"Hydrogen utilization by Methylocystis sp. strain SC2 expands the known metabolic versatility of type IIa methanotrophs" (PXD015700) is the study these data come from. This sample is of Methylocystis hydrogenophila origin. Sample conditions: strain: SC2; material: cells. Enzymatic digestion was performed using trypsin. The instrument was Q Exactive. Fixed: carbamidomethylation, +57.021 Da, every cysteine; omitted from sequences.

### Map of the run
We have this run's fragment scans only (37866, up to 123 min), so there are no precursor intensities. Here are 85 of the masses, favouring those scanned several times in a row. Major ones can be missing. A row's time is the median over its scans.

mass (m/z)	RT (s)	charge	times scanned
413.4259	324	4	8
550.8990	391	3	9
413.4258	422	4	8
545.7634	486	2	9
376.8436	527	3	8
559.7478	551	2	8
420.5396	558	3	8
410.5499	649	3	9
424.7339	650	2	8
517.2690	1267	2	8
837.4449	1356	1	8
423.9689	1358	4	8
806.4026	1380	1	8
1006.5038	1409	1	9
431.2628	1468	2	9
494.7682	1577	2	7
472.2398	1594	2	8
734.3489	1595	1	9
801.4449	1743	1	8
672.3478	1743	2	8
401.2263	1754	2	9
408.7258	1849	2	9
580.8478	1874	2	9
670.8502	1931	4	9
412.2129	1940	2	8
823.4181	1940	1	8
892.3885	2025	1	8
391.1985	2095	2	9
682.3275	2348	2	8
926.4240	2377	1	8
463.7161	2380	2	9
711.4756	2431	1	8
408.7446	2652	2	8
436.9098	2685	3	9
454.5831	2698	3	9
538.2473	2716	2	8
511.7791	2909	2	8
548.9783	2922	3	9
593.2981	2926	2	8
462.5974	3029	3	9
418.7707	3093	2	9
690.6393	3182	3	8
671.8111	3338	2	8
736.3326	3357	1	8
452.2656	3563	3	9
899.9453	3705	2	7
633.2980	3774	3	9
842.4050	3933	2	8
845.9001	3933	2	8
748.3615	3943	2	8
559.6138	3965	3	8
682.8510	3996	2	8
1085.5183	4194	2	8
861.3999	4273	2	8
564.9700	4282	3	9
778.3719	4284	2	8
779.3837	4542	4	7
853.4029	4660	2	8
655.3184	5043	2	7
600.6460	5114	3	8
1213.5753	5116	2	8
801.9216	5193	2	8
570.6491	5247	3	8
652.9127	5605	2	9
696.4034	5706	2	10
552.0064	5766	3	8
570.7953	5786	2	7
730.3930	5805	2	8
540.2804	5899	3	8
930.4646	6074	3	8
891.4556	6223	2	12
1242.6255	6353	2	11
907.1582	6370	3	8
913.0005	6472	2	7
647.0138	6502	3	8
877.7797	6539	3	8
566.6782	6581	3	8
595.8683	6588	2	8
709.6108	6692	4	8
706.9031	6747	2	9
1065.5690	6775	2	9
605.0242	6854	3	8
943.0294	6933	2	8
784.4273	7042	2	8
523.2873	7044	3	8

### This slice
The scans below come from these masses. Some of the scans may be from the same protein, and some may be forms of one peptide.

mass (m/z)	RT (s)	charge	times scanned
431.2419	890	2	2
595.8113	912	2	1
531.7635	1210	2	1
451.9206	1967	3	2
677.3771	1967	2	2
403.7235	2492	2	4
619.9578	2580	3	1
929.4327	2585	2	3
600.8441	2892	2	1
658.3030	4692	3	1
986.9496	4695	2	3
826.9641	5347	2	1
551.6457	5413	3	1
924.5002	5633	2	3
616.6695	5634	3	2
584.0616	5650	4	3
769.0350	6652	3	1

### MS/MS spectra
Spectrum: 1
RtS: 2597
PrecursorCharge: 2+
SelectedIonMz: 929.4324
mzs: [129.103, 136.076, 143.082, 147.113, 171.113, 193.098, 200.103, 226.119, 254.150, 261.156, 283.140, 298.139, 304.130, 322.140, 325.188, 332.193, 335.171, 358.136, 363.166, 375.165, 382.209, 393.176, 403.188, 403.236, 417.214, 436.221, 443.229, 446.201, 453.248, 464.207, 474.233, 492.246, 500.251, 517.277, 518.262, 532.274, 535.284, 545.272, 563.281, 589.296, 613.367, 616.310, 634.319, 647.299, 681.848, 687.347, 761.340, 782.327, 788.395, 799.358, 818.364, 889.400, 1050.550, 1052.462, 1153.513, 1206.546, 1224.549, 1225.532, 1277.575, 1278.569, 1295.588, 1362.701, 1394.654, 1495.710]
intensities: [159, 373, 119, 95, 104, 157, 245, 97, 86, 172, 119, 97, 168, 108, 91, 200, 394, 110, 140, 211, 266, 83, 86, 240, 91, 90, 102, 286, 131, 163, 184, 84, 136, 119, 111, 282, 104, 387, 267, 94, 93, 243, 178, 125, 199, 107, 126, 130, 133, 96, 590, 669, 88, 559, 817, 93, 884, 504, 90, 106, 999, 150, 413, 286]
Leading candidate: AAGYTVAATYAGNDEAANK 0.99
Protein: Acetoacetyl-CoA reductase (phbB, A0A3G8M1I9, Methylocystis rosea)
Peak annotations: 147.113 is y1, 261.156 is y2, 332.193 is y3, 532.274 is y5, 647.299 is y6, 761.340 is y7, 818.364 is y8, 889.400 is y9, 1052.462 is y10, 1153.513 is y11, 1224.549 is y12, 1295.588 is y13, 1394.654 is y14, 1495.710 is y15, 143.082 is b2, 200.103 is b3, 363.166 is b4, 563.281 is b6, 634.319 is b7, 129.103 is y1-H2O, 1206.546 is y12-H2O, 1277.575 is y13-H2O, 1278.569 is y13-NH3, 446.201 is b5-H2O, 545.272 is b6-H2O, 616.310 is b7-H2O, 687.347 is b8-H2O, 788.395 is b9-H2O, 335.171 is a4, 535.284 is a6, 171.113 is internal VA, 304.130 is internal GYT-H2O, 322.140 is internal GYT, 358.136 is internal AGND, 393.176 is internal AGYT, 136.076 is Imm-Y

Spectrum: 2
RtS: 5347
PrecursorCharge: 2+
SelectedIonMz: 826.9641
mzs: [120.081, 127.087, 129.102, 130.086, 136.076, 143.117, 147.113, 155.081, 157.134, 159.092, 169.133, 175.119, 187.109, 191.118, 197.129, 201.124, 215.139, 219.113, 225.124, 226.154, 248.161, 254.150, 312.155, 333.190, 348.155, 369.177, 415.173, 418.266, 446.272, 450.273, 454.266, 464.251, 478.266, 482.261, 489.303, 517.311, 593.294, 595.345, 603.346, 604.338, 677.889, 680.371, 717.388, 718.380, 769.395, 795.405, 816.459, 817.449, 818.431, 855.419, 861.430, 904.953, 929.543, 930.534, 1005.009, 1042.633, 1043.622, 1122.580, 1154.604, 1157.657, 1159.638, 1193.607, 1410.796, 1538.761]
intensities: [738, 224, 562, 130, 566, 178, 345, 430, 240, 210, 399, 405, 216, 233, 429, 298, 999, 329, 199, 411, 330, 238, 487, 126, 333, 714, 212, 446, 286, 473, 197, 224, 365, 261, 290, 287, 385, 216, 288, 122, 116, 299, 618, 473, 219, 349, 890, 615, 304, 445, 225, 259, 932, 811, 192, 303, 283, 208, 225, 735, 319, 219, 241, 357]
Leading candidate: EIGPVDILVNNAGITK 0.99
Protein: Acetoacetyl-CoA reductase (phbB, A0A3G8M1I9, Methylocystis rosea)
Peak annotations: 147.113 is y1, 248.161 is y2, 418.266 is y4, 489.303 is y5, 603.346 is y6, 717.388 is y7, 816.459 is y8, 929.543 is y9, 1042.633 is y10, 1157.657 is y11, 1410.796 is y14, 129.102 is y1-H2O, 130.086 is y1-NH3, 225.124 is b2-H2O, 478.266 is b5-H2O, 593.294 is b6-H2O, 215.139 is a2, 254.150 is internal GPV, 312.155 is internal PVD, 369.177 is internal GPVD

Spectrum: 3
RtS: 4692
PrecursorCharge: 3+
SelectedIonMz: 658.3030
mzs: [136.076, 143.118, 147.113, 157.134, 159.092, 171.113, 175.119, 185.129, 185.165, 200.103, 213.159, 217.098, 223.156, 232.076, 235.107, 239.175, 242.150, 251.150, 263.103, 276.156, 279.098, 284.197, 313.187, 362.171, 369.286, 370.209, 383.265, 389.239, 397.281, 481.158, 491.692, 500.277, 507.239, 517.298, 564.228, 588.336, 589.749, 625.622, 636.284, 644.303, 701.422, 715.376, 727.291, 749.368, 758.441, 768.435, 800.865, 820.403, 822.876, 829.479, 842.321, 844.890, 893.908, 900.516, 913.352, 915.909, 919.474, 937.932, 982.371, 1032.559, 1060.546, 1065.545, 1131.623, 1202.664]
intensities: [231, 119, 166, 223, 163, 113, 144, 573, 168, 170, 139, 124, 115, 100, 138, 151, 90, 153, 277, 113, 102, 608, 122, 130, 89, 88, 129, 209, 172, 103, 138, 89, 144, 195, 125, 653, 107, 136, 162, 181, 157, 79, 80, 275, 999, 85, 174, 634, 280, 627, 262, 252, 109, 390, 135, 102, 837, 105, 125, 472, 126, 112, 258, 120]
Leading candidate: FDVSDYDACAAGIAQIEK 0.99
Protein: Acetoacetyl-CoA reductase (phbB, A0A3G8M1I9, Methylocystis rosea)
Peak annotations: 147.113 is y1, 276.156 is y2, 389.239 is y3, 517.298 is y4, 588.336 is y5, 701.422 is y6, 758.441 is y7, 829.479 is y8, 900.516 is y9, 1060.546 is y10, 263.103 is b2, 362.171 is b3, 564.228 is b5, 727.291 is b6, 842.321 is b7, 913.352 is b8, 500.277 is y4-NH3, 235.107 is a2, 200.103 is internal AAG, 242.150 is internal AGI, 313.187 is internal IAQ, 370.209 is internal GIAQ, 481.158 is internal SDYD, 136.076 is Imm-Y
Likely co-fragmented peptide: IAVIVALESTGDK (2+, m/z 658.38): 185.129 is b2, 284.197 is b3, 397.281 is b4, 507.239 is y5, 636.284 is y6, 749.368 is y7, 820.403 is y8, 919.474 is y9, 1032.559 is y10, 1131.623 is y11, 1202.664 is y12

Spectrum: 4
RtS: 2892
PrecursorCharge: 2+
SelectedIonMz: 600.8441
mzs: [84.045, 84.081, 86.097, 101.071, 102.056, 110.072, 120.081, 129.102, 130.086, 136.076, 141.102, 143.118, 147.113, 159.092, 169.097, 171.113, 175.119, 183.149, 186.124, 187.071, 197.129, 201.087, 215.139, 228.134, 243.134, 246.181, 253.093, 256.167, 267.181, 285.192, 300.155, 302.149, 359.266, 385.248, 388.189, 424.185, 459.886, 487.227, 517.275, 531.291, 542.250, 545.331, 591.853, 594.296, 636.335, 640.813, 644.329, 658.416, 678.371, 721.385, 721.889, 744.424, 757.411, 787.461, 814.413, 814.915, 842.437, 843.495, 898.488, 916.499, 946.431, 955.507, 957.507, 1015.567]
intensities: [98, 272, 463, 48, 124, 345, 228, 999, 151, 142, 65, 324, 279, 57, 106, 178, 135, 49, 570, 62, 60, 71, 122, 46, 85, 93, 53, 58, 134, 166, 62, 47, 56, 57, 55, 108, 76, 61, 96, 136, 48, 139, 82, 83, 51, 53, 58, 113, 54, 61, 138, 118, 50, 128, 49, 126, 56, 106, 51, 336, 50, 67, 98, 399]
Leading candidate: GKVEEIGELVK 0.99
Protein: GTPase HflX (hflX, A0A3G8M3C3, Methylocystis rosea)
Peak annotations: 147.113 is y1, 246.181 is y2, 359.266 is y3, 545.331 is y5, 658.416 is y6, 787.461 is y7, 916.499 is y8, 1015.567 is y9, 186.124 is b2, 285.192 is b3, 955.507 is b9, 129.102 is y1-H2O, 130.086 is y1-NH3, 898.488 is y8-H2O, 169.097 is b2-NH3, 267.181 is b3-H2O, 300.155 is internal EIG, 84.045 is Imm-E-H2O, 84.081 is Imm-K-NH3, 86.097 is Imm-L/I, 102.056 is Imm-E

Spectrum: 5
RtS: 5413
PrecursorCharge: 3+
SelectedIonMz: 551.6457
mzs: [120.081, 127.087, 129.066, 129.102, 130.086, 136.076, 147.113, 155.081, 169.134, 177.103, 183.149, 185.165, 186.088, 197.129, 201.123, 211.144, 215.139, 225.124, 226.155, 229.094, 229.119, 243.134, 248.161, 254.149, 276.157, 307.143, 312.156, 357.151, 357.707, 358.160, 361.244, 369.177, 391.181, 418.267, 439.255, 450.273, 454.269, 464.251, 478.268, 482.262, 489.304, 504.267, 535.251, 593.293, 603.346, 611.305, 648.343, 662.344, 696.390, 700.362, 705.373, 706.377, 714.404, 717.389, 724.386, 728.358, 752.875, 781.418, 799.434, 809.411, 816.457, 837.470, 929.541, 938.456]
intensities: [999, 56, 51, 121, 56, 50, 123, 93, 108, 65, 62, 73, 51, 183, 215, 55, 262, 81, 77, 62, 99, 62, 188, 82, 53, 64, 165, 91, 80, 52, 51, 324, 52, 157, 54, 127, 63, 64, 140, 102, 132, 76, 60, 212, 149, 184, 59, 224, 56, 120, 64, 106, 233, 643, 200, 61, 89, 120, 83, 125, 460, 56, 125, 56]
Same neutral mass as scan 2, in a different charge state. Recurring here: scan 2's y1, y2, y4, y5, y6, y7, y8 and y9.
Leading candidate: EIGPVDILVNNAGITK 0.99
Protein: Acetoacetyl-CoA reductase (phbB, A0A3G8M1I9, Methylocystis rosea)
Peak annotations: 147.113 is y1, 248.161 is y2, 361.244 is y3, 418.267 is y4, 489.304 is y5, 603.346 is y6, 717.389 is y7, 816.457 is y8, 929.541 is y9, 243.134 is b2, 611.305 is b6, 724.386 is b7, 837.470 is b8, 129.102 is y1-H2O, 130.086 is y1-NH3, 201.123 is y4-NH3 2+, 700.362 is y7-NH3, 799.434 is y8-NH3, 225.124 is b2-H2O, 478.268 is b5-H2O, 593.293 is b6-H2O, 706.377 is b7-H2O, 215.139 is a2, 696.390 is a7, 127.087 is internal GP-CO, 129.066 is internal AG, 155.081 is internal GP, 169.134 is internal PV-CO, 186.088 is internal NA, 197.129 is internal PV, 229.094 is internal NN, 229.119 is internal DI, 254.149 is internal GPV, 312.156 is internal PVD, 357.151 is internal NNAG, 369.177 is internal GPVD

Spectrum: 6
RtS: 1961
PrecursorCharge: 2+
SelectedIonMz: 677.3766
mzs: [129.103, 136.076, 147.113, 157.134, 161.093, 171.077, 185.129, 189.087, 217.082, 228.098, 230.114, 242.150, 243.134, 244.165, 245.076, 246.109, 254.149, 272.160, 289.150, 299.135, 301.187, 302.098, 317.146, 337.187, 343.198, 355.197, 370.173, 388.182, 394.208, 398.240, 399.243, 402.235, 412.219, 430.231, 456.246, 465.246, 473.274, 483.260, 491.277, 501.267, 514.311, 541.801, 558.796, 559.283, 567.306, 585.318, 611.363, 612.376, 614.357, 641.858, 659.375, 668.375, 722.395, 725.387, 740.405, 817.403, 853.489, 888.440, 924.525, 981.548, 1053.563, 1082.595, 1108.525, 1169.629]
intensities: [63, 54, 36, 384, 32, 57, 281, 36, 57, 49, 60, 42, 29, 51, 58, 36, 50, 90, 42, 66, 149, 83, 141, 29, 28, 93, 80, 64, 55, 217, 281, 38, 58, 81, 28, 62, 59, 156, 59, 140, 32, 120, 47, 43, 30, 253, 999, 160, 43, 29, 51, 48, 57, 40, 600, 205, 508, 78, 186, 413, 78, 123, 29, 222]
Leading candidate: ALSTGAIEPGRPGK 0.99
Protein: C-type cytochrome, methanol metabolism-related (F7D13_10895, A0ABX6EP56, Methylocystis rosea)
Peak annotations: 147.113 is y1, 301.187 is y3, 514.311 is y5, 611.363 is y6, 740.405 is y7, 853.489 is y8, 924.525 is y9, 981.548 is y10, 491.277 is y10 2+, 1082.595 is y11, 541.801 is y11 2+, 1169.629 is y12, 585.318 is y12 2+, 641.858 is y13 2+, 185.129 is b2, 272.160 is b3, 430.231 is b5, 501.267 is b6, 614.357 is b7, 1053.563 is b11, 129.103 is y1-H2O, 722.395 is y7-H2O, 254.149 is b3-H2O, 355.197 is b4-H2O, 412.219 is b5-H2O, 483.260 is b6-H2O, 725.387 is b8-H2O, 567.306 is b12-NH3 2+, 157.134 is a2, 244.165 is a3, 402.235 is a5, 473.274 is a6, 668.375 is parent-H2O 2+, 161.093 is internal ST-CO, 171.077 is internal ST-H2O, 189.087 is internal ST, 228.098 is internal STG-H2O, 230.114 is internal TGA, 242.150 is internal GAI, 243.134 is internal IE, 246.109 is internal STG, 317.146 is internal STGA, 343.198 is internal TGAI

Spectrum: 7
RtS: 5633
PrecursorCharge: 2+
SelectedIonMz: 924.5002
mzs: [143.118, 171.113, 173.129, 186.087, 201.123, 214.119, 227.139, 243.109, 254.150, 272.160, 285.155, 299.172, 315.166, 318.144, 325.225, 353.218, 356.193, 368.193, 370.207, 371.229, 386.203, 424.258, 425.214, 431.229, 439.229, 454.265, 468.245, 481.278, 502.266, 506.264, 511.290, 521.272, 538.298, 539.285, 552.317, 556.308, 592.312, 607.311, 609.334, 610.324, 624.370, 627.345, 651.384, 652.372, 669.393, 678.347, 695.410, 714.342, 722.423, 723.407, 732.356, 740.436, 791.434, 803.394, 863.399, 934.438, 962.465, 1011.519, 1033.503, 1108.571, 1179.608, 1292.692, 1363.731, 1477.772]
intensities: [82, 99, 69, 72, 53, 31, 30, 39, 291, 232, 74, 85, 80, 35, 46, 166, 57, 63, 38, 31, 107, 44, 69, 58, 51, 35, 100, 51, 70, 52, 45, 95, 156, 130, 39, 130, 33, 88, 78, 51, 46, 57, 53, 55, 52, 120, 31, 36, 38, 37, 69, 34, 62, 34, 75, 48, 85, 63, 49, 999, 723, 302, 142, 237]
Leading candidate: GITVNAIAPGYIATEMVK 0.99
Protein: Acetoacetyl-CoA reductase (phbB, A0A3G8M1I9, Methylocystis rosea)
Peak annotations: 506.264 is y4, 607.311 is y5, 678.347 is y6, 791.434 is y7, 1011.519 is y9, 1108.571 is y10, 1179.608 is y11, 1292.692 is y12, 1363.731 is y13, 1477.772 is y14, 171.113 is b2, 272.160 is b3, 371.229 is b4, 556.308 is b6, 669.393 is b7, 740.436 is b8, 254.150 is b3-H2O, 353.218 is b4-H2O, 468.245 is b5-NH3, 538.298 is b6-H2O, 539.285 is b6-NH3, 651.384 is b7-H2O, 652.372 is b7-NH3, 722.423 is b8-H2O, 723.407 is b8-NH3, 143.118 is a2, 173.129 is internal TV-CO, 186.087 is internal NA, 201.123 is internal TV, 214.119 is internal VN, 285.155 is internal VNA, 299.172 is internal NAI, 315.166 is internal TVN, 318.144 is internal PGY, 370.207 is internal NAIA, 386.203 is internal TVNA, 431.229 is internal PGYI, 502.266 is internal PGYIA

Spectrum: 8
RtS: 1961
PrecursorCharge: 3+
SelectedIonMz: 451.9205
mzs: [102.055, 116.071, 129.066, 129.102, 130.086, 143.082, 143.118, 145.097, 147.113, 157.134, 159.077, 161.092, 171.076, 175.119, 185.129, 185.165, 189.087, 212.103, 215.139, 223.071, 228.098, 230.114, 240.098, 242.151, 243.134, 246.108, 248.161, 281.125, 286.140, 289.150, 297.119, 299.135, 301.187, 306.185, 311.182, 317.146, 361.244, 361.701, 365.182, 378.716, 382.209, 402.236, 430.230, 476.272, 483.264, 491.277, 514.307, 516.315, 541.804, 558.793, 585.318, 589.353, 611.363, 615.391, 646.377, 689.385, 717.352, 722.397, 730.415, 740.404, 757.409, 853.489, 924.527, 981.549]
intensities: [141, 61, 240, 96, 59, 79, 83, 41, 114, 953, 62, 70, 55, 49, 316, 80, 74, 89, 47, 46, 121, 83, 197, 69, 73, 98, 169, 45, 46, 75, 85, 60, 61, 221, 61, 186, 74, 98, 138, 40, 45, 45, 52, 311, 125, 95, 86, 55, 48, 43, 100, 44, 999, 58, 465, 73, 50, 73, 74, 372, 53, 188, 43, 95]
The same neutral mass as scan 6, at another charge and at about the same time. Shared peaks include that scan's y6, y7, y8, y9, y10, y10 2+, y11 2+ and y12 2+.
Leading candidate: ALSTGAIEPGRPGK 0.99
Protein: C-type cytochrome, methanol metabolism-related (F7D13_10895, A0ABX6EP56, Methylocystis rosea)
Peak annotations: 147.113 is y1, 301.187 is y3, 514.307 is y5, 611.363 is y6, 306.185 is y6 2+, 740.404 is y7, 853.489 is y8, 924.527 is y9, 981.549 is y10, 491.277 is y10 2+, 541.804 is y11 2+, 585.318 is y12 2+, 185.129 is b2, 430.230 is b5, 129.102 is y1-H2O, 130.086 is y1-NH3, 722.397 is y7-H2O, 361.701 is y7-H2O 2+, 157.134 is a2, 402.236 is a5, 129.066 is internal GA, 159.077 is internal TG, 161.092 is internal ST-CO, 171.076 is internal ST-H2O, 189.087 is internal ST, 212.103 is internal TGA-H2O, 215.139 is internal IE-CO, 228.098 is internal STG-H2O, 230.114 is internal TGA, 242.151 is internal GAI, 243.134 is internal IE, 246.108 is internal STG, 311.182 is internal PGR, 317.146 is internal STGA, 102.055 is Imm-E

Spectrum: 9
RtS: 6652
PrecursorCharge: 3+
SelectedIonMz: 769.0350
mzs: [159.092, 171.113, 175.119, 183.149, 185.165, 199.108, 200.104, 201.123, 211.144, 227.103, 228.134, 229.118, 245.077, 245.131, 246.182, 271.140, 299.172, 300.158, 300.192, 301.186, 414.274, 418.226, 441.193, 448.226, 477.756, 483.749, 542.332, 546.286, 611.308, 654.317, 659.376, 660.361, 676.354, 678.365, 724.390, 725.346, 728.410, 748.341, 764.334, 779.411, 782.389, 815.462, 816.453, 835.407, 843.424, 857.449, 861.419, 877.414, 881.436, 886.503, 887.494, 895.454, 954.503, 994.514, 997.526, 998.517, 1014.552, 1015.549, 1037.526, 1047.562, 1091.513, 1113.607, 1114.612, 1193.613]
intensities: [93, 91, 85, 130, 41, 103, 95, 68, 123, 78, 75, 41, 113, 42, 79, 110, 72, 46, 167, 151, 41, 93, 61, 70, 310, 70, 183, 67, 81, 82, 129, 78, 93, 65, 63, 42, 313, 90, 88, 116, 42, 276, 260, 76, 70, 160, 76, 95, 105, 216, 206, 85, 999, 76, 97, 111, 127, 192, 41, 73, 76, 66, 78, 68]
Leading candidate: unassigned

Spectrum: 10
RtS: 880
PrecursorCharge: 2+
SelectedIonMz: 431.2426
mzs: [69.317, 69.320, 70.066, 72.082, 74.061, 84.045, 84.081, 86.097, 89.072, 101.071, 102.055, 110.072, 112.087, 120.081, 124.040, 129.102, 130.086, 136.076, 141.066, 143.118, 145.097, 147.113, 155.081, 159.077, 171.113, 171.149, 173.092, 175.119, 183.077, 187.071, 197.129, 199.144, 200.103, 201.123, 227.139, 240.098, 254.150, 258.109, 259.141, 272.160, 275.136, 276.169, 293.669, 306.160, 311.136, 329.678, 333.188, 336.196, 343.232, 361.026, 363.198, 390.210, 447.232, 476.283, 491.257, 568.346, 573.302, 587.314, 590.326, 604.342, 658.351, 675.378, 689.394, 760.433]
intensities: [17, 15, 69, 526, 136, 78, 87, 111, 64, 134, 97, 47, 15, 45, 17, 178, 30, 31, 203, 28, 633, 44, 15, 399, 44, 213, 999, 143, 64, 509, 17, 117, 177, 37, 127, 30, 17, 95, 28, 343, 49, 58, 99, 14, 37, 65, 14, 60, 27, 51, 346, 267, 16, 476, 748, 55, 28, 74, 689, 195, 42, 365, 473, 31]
Leading candidate: TAVVTGGTR 0.99
Protein: Acetoacetyl-CoA reductase (phbB, A0A3G8M1I9, Methylocystis rosea)
Peak annotations: 175.119 is y1, 276.169 is y2, 333.188 is y3, 390.210 is y4, 491.257 is y5, 590.326 is y6, 689.394 is y7, 760.433 is y8, 173.092 is b2, 272.160 is b3, 259.141 is y2-NH3, 573.302 is y6-NH3, 336.196 is y7-H2O 2+, 155.081 is b2-H2O, 254.150 is b3-H2O, 74.061 is a1, 145.097 is a2, 141.066 is internal TG-H2O, 143.118 is internal AV-CO, 159.077 is internal TG, 171.113 is internal AV, 171.149 is internal VV-CO, 199.144 is internal VV, 201.123 is internal VT, 72.082 is Imm-V, 112.087 is Imm-R-NH3

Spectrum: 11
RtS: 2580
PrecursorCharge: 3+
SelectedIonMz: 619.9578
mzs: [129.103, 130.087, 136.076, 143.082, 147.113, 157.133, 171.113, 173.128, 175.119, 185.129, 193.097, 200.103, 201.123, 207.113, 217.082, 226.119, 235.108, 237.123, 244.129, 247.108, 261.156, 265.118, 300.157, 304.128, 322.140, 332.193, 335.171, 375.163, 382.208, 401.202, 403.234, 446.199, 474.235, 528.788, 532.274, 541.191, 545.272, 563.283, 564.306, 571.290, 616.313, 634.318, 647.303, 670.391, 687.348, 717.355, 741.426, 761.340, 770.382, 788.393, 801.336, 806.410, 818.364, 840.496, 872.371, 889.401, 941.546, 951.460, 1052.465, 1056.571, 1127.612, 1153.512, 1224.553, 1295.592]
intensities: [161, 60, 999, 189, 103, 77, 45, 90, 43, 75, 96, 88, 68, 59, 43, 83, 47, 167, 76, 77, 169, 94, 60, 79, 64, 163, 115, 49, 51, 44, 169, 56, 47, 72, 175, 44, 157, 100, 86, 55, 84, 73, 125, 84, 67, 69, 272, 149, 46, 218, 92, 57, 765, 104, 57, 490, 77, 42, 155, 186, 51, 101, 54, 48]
The same neutral mass as scan 1, at another charge and at about the same time. Shared peaks include scan 1's y6, y7, y8, y9, y10, y11, y12 and y13.
Leading candidate: AAGYTVAATYAGNDEAANK 0.99
Protein: Acetoacetyl-CoA reductase (phbB, A0A3G8M1I9, Methylocystis rosea)
Peak annotations: 147.113 is y1, 261.156 is y2, 332.193 is y3, 403.234 is y4, 532.274 is y5, 647.303 is y6, 761.340 is y7, 818.364 is y8, 889.401 is y9, 1052.465 is y10, 1153.512 is y11, 1224.553 is y12, 1295.592 is y13, 143.082 is b2, 200.103 is b3, 563.283 is b6, 634.318 is b7, 806.410 is b9, 129.103 is y1-H2O, 130.087 is y1-NH3, 244.129 is y2-NH3, 801.336 is y8-NH3, 872.371 is y9-NH3, 545.272 is b6-H2O, 616.313 is b7-H2O, 687.348 is b8-H2O, 788.393 is b9-H2O, 951.460 is b10-H2O, 171.113 is internal VA, 173.128 is internal TV-CO, 201.123 is internal TV, 207.113 is internal YA-CO, 235.108 is internal YA, 237.123 is internal YT-CO, 247.108 is internal YT-H2O, 265.118 is internal YT, 304.128 is internal GYT-H2O, 322.140 is internal GYT, 136.076 is Imm-Y
Likely co-fragmented peptide: LADTVASHLSVK (2+, m/z 620.85): 185.129 is b2, 300.157 is b3, 401.202 is b4, 670.391 is y6, 741.426 is y7, 840.496 is y8, 941.546 is y9, 1056.571 is y10, 1127.612 is y11

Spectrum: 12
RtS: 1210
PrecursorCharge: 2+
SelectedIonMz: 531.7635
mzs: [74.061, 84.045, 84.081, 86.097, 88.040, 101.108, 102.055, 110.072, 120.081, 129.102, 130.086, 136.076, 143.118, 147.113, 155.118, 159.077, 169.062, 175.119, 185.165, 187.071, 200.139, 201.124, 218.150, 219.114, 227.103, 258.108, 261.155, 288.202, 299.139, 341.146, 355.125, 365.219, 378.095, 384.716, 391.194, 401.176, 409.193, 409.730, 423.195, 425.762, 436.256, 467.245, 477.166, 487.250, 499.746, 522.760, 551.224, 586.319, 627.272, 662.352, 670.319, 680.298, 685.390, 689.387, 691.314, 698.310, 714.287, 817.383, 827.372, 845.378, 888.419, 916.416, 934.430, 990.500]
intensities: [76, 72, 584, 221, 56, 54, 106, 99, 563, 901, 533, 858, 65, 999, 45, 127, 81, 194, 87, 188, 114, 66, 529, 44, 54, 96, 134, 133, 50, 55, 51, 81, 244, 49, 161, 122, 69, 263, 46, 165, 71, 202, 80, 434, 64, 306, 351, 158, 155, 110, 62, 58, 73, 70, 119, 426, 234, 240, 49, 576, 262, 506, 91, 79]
Leading candidate: EDRPEAFAK 0.99
Protein: C-type cytochrome, methanol metabolism-related (F7D13_10895, A0ABX6EP56, Methylocystis rosea)
Peak annotations: 147.113 is y1, 218.150 is y2, 365.219 is y3, 436.256 is y4, 662.352 is y6, 409.730 is y7 2+, 467.245 is y8 2+, 401.176 is b3, 627.272 is b5, 698.310 is b6, 845.378 is b7, 423.195 is b7 2+, 916.416 is b8, 129.102 is y1-H2O, 130.086 is y1-NH3, 200.139 is y2-H2O, 201.124 is y2-NH3, 680.298 is b6-H2O, 341.146 is b6-NH3 2+, 827.372 is b7-H2O, 102.055 is a1, 670.319 is a6, 817.383 is a7, 888.419 is a8, 522.760 is parent-H2O 2+, 219.114 is internal AF, 227.103 is internal PE, 84.045 is Imm-E-H2O, 84.081 is Imm-K-NH3, 88.040 is Imm-D, 101.108 is Imm-K, 120.081 is Imm-F

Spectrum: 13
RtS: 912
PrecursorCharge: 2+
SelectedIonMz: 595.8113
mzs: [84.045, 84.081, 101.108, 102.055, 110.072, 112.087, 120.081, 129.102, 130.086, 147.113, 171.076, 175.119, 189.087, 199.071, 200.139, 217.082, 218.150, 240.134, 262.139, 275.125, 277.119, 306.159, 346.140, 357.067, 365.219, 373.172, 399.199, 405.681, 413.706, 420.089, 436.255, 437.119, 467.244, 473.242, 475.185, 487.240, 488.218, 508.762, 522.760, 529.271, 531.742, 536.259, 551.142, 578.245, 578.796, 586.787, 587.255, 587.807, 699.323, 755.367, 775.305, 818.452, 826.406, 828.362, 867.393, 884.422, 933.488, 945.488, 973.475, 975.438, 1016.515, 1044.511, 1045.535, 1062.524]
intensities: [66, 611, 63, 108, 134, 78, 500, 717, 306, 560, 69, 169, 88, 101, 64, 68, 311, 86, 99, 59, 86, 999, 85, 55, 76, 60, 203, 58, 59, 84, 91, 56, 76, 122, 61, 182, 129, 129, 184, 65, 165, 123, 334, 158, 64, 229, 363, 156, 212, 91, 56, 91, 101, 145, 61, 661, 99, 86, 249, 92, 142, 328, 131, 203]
Against scan 12, this peptide measures about 128.10 Da heavier. Shared peaks include that scan's y1, y2, y3, y4 and y8 2+. Shifted by that mass, divided by the ion's charge: that scan's b3 to 529.271 (b4 here), b5 to 755.367 (b6 here), b6 to 826.406 (b7 here), b7 to 973.475 (b8 here), b7 2+ to 487.240 (b8 2+ here).
Leading candidate: KEDRPEAFAK 0.99
Protein: C-type cytochrome, methanol metabolism-related (F7D13_10895, A0ABX6EP56, Methylocystis rosea)
Peak annotations: 147.113 is y1, 218.150 is y2, 365.219 is y3, 436.255 is y4, 818.452 is y7, 933.488 is y8, 467.244 is y8 2+, 1062.524 is y9, 373.172 is b3, 529.271 is b4, 755.367 is b6, 826.406 is b7, 413.706 is b7 2+, 973.475 is b8, 487.240 is b8 2+, 1044.511 is b9, 522.760 is b9 2+, 129.102 is y1-H2O, 130.086 is y1-NH3, 200.139 is y2-H2O, 240.134 is b2-H2O, 101.108 is a1, 1016.515 is a9, 84.045 is Imm-E-H2O, 84.081 is Imm-K-NH3, 102.055 is Imm-E, 112.087 is Imm-R-NH3, 120.081 is Imm-F
Likely co-fragmented peptide: ESFEYHHDK (2+, m/z 596.26): 217.082 is b2, 262.139 is y2, 399.199 is y3, 536.259 is y4, 699.323 is y5, 828.362 is y6, 975.438 is y7

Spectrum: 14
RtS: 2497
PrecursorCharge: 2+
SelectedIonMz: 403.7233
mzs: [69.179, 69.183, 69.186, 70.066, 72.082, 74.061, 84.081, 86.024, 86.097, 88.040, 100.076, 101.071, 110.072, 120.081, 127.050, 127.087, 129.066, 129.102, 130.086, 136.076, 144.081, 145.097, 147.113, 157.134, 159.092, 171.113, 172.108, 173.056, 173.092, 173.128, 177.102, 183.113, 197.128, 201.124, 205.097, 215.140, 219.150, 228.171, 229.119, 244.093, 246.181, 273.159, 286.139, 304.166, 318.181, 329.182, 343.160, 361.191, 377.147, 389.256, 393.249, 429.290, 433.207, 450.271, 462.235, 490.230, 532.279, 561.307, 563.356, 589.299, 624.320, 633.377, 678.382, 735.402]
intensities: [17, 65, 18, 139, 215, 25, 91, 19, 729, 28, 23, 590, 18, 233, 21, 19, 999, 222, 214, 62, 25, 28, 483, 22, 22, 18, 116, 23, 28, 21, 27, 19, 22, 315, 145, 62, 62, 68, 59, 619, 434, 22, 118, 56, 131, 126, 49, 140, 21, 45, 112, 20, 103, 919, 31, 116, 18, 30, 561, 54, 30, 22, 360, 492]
Leading candidate: AGDIGFVK 0.99
Protein: Acetoacetyl-CoA reductase (phbB, A0A3G8M1I9, Methylocystis rosea)
Peak annotations: 147.113 is y1, 246.181 is y2, 393.249 is y3, 450.271 is y4, 563.356 is y5, 678.382 is y6, 735.402 is y7, 129.066 is b2, 244.093 is b3, 129.102 is y1-H2O, 130.086 is y1-NH3, 228.171 is y2-H2O, 101.071 is a2, 171.113 is internal IG, 173.056 is internal GD, 177.102 is internal GF-CO, 201.124 is internal DI-CO, 205.097 is internal GF, 229.119 is internal DI, 286.139 is internal GDI, 304.166 is internal GFV, 318.181 is internal IGF, 343.160 is internal GDIG, 433.207 is internal DIGF, 72.082 is Imm-V, 84.081 is Imm-K-NH3, 86.097 is Imm-L/I, 88.040 is Imm-D, 120.081 is Imm-F

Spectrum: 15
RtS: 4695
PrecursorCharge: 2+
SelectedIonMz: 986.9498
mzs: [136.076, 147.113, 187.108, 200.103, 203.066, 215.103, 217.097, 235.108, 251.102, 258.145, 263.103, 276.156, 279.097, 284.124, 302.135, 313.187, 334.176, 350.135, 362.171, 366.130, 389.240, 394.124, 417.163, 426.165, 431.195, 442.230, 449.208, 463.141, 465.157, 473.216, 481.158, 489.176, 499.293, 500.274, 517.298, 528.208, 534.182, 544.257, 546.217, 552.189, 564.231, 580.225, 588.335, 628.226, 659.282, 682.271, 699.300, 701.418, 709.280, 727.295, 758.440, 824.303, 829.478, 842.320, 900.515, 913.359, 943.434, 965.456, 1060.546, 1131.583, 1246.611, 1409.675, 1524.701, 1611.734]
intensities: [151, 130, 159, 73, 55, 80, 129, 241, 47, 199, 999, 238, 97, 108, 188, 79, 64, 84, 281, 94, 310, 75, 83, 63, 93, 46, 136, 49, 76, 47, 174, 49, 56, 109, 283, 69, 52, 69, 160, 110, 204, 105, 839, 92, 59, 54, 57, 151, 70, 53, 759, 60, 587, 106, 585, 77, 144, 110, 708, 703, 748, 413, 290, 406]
Same neutral mass as scan 3, in a different charge state and at about the same time. Shared peaks include scan 3's y3, y4, y5, y6, y7, y8, y9 and y10.
Leading candidate: FDVSDYDACAAGIAQIEK 0.99
Protein: Acetoacetyl-CoA reductase (phbB, A0A3G8M1I9, Methylocystis rosea)
Peak annotations: 147.113 is y1, 276.156 is y2, 389.240 is y3, 517.298 is y4, 588.335 is y5, 701.418 is y6, 758.440 is y7, 829.478 is y8, 900.515 is y9, 1060.546 is y10, 1131.583 is y11, 1246.611 is y12, 1409.675 is y13, 1524.701 is y14, 1611.734 is y15, 263.103 is b2, 362.171 is b3, 449.208 is b4, 564.231 is b5, 727.295 is b6, 842.320 is b7, 913.359 is b8, 258.145 is y2-H2O, 499.293 is y4-H2O, 500.274 is y4-NH3, 431.195 is b4-H2O, 546.217 is b5-H2O, 709.280 is b6-H2O, 824.303 is b7-H2O, 235.108 is a2, 334.176 is a3, 699.300 is a6, 187.108 is internal VS, 200.103 is internal AQ, 203.066 is internal SD, 215.103 is internal DV, 251.102 is internal DY-CO, 279.097 is internal DY, 284.124 is internal DVS-H2O, 302.135 is internal DVS, 313.187 is internal IAQ, 350.135 is internal YDA, 366.130 is internal SDY, 394.124 is internal DYD, 417.163 is internal DVSD, 442.230 is internal AQIE, 481.158 is internal SDYD, 136.076 is Imm-Y

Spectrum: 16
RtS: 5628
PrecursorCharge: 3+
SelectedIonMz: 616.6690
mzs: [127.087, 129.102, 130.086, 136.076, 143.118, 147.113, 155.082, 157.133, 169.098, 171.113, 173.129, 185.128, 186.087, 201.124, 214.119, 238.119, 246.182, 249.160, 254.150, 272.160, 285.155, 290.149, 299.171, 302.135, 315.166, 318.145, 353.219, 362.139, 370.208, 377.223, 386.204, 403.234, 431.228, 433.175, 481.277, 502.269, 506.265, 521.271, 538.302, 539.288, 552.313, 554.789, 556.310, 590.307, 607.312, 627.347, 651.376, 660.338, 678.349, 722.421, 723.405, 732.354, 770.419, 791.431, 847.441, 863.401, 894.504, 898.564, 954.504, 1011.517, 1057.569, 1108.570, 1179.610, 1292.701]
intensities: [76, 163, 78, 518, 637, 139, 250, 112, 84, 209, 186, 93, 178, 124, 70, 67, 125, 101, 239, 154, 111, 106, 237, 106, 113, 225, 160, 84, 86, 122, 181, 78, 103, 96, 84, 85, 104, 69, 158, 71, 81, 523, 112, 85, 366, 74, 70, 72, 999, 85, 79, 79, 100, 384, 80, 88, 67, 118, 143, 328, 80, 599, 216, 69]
The same neutral mass as scan 7, at another charge and at about the same time. Recurring here: scan 7's y4, y5, y6, y7, y9, y10, y11 and y12.
Leading candidate: GITVNAIAPGYIATEMVK 0.99
Protein: Acetoacetyl-CoA reductase (phbB, A0A3G8M1I9, Methylocystis rosea)
Peak annotations: 147.113 is y1, 246.182 is y2, 377.223 is y3, 506.265 is y4, 607.312 is y5, 678.349 is y6, 791.431 is y7, 954.504 is y8, 1011.517 is y9, 1108.570 is y10, 554.789 is y10 2+, 1179.610 is y11, 590.307 is y11 2+, 1292.701 is y12, 171.113 is b2, 272.160 is b3, 556.310 is b6, 894.504 is b10, 1057.569 is b11, 129.102 is y1-H2O, 130.086 is y1-NH3, 660.338 is y6-H2O, 254.150 is b3-H2O, 353.219 is b4-H2O, 538.302 is b6-H2O, 539.288 is b6-NH3, 722.421 is b8-H2O, 723.405 is b8-NH3, 143.118 is a2, 127.087 is internal PG-CO, 155.082 is internal PG, 157.133 is internal AI-CO, 169.098 is internal AP, 173.129 is internal TV-CO, 185.128 is internal AI, 186.087 is internal NA, 201.124 is internal TV, 214.119 is internal VN, 285.155 is internal VNA, 299.171 is internal NAI, 302.135 is internal ATE, 315.166 is internal TVN, 318.145 is internal PGY, 362.139 is internal TEM, 370.208 is internal NAIA, 386.204 is internal TVNA, 431.228 is internal PGYI, 433.175 is internal ATEM, 502.269 is internal PGYIA, 136.076 is Imm-Y

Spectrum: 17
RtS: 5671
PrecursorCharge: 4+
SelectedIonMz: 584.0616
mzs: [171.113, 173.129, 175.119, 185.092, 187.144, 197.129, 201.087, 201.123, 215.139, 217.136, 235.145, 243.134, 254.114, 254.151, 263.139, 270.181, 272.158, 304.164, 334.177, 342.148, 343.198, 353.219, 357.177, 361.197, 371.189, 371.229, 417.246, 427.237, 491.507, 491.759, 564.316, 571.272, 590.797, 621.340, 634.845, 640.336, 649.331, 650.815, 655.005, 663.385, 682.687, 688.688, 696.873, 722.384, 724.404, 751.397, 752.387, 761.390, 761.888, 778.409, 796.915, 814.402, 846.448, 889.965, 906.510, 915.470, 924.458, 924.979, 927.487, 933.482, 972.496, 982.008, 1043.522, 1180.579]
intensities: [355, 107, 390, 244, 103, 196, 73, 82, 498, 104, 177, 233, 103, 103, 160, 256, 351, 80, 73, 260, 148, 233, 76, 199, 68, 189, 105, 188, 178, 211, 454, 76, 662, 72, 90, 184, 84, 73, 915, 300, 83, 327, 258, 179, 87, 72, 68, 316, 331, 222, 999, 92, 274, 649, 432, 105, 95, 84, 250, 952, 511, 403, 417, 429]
Leading candidate: unknown

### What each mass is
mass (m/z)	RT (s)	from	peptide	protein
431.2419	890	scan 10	TAVVTGGTR	phbB
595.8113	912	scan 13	KEDRPEAFAK	C-type cytochrome, methanol metabolism-related (A0ABX6EP56)
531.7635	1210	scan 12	EDRPEAFAK	C-type cytochrome, methanol metabolism-related (A0ABX6EP56)
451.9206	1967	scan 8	ALSTGAIEPGRPGK	C-type cytochrome, methanol metabolism-related (A0ABX6EP56)
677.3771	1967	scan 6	ALSTGAIEPGRPGK	C-type cytochrome, methanol metabolism-related (A0ABX6EP56)
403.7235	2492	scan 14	AGDIGFVK	phbB
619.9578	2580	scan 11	AAGYTVAATYAGNDEAANK	phbB
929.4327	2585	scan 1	AAGYTVAATYAGNDEAANK	phbB
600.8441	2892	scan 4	GKVEEIGELVK	hflX
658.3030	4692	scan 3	FDVSDYDACAAGIAQIEK	phbB
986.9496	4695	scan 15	FDVSDYDACAAGIAQIEK	phbB
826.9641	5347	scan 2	EIGPVDILVNNAGITK	phbB
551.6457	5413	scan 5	EIGPVDILVNNAGITK	phbB
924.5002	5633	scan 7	GITVNAIAPGYIATEMVK	phbB
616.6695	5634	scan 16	GITVNAIAPGYIATEMVK	phbB
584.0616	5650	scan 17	unlabelled	-
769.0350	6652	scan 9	unlabelled	-

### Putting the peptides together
- Scans 1, 2, 3, 5, 7, 10, 11, 14, 15 and 16: 6 peptides of Acetoacetyl-CoA reductase (phbB, A0A3G8M1I9, Methylocystis rosea). These scans cover residues 4-12, 24-42, 54-87, 152-159 and 169-186 of its 241 residues.
- Scans 6, 8, 12 and 13: 3 peptides of C-type cytochrome, methanol metabolism-related (F7D13_10895, A0ABX6EP56, Methylocystis rosea). These scans cover residues 123-146 of its 155 residues.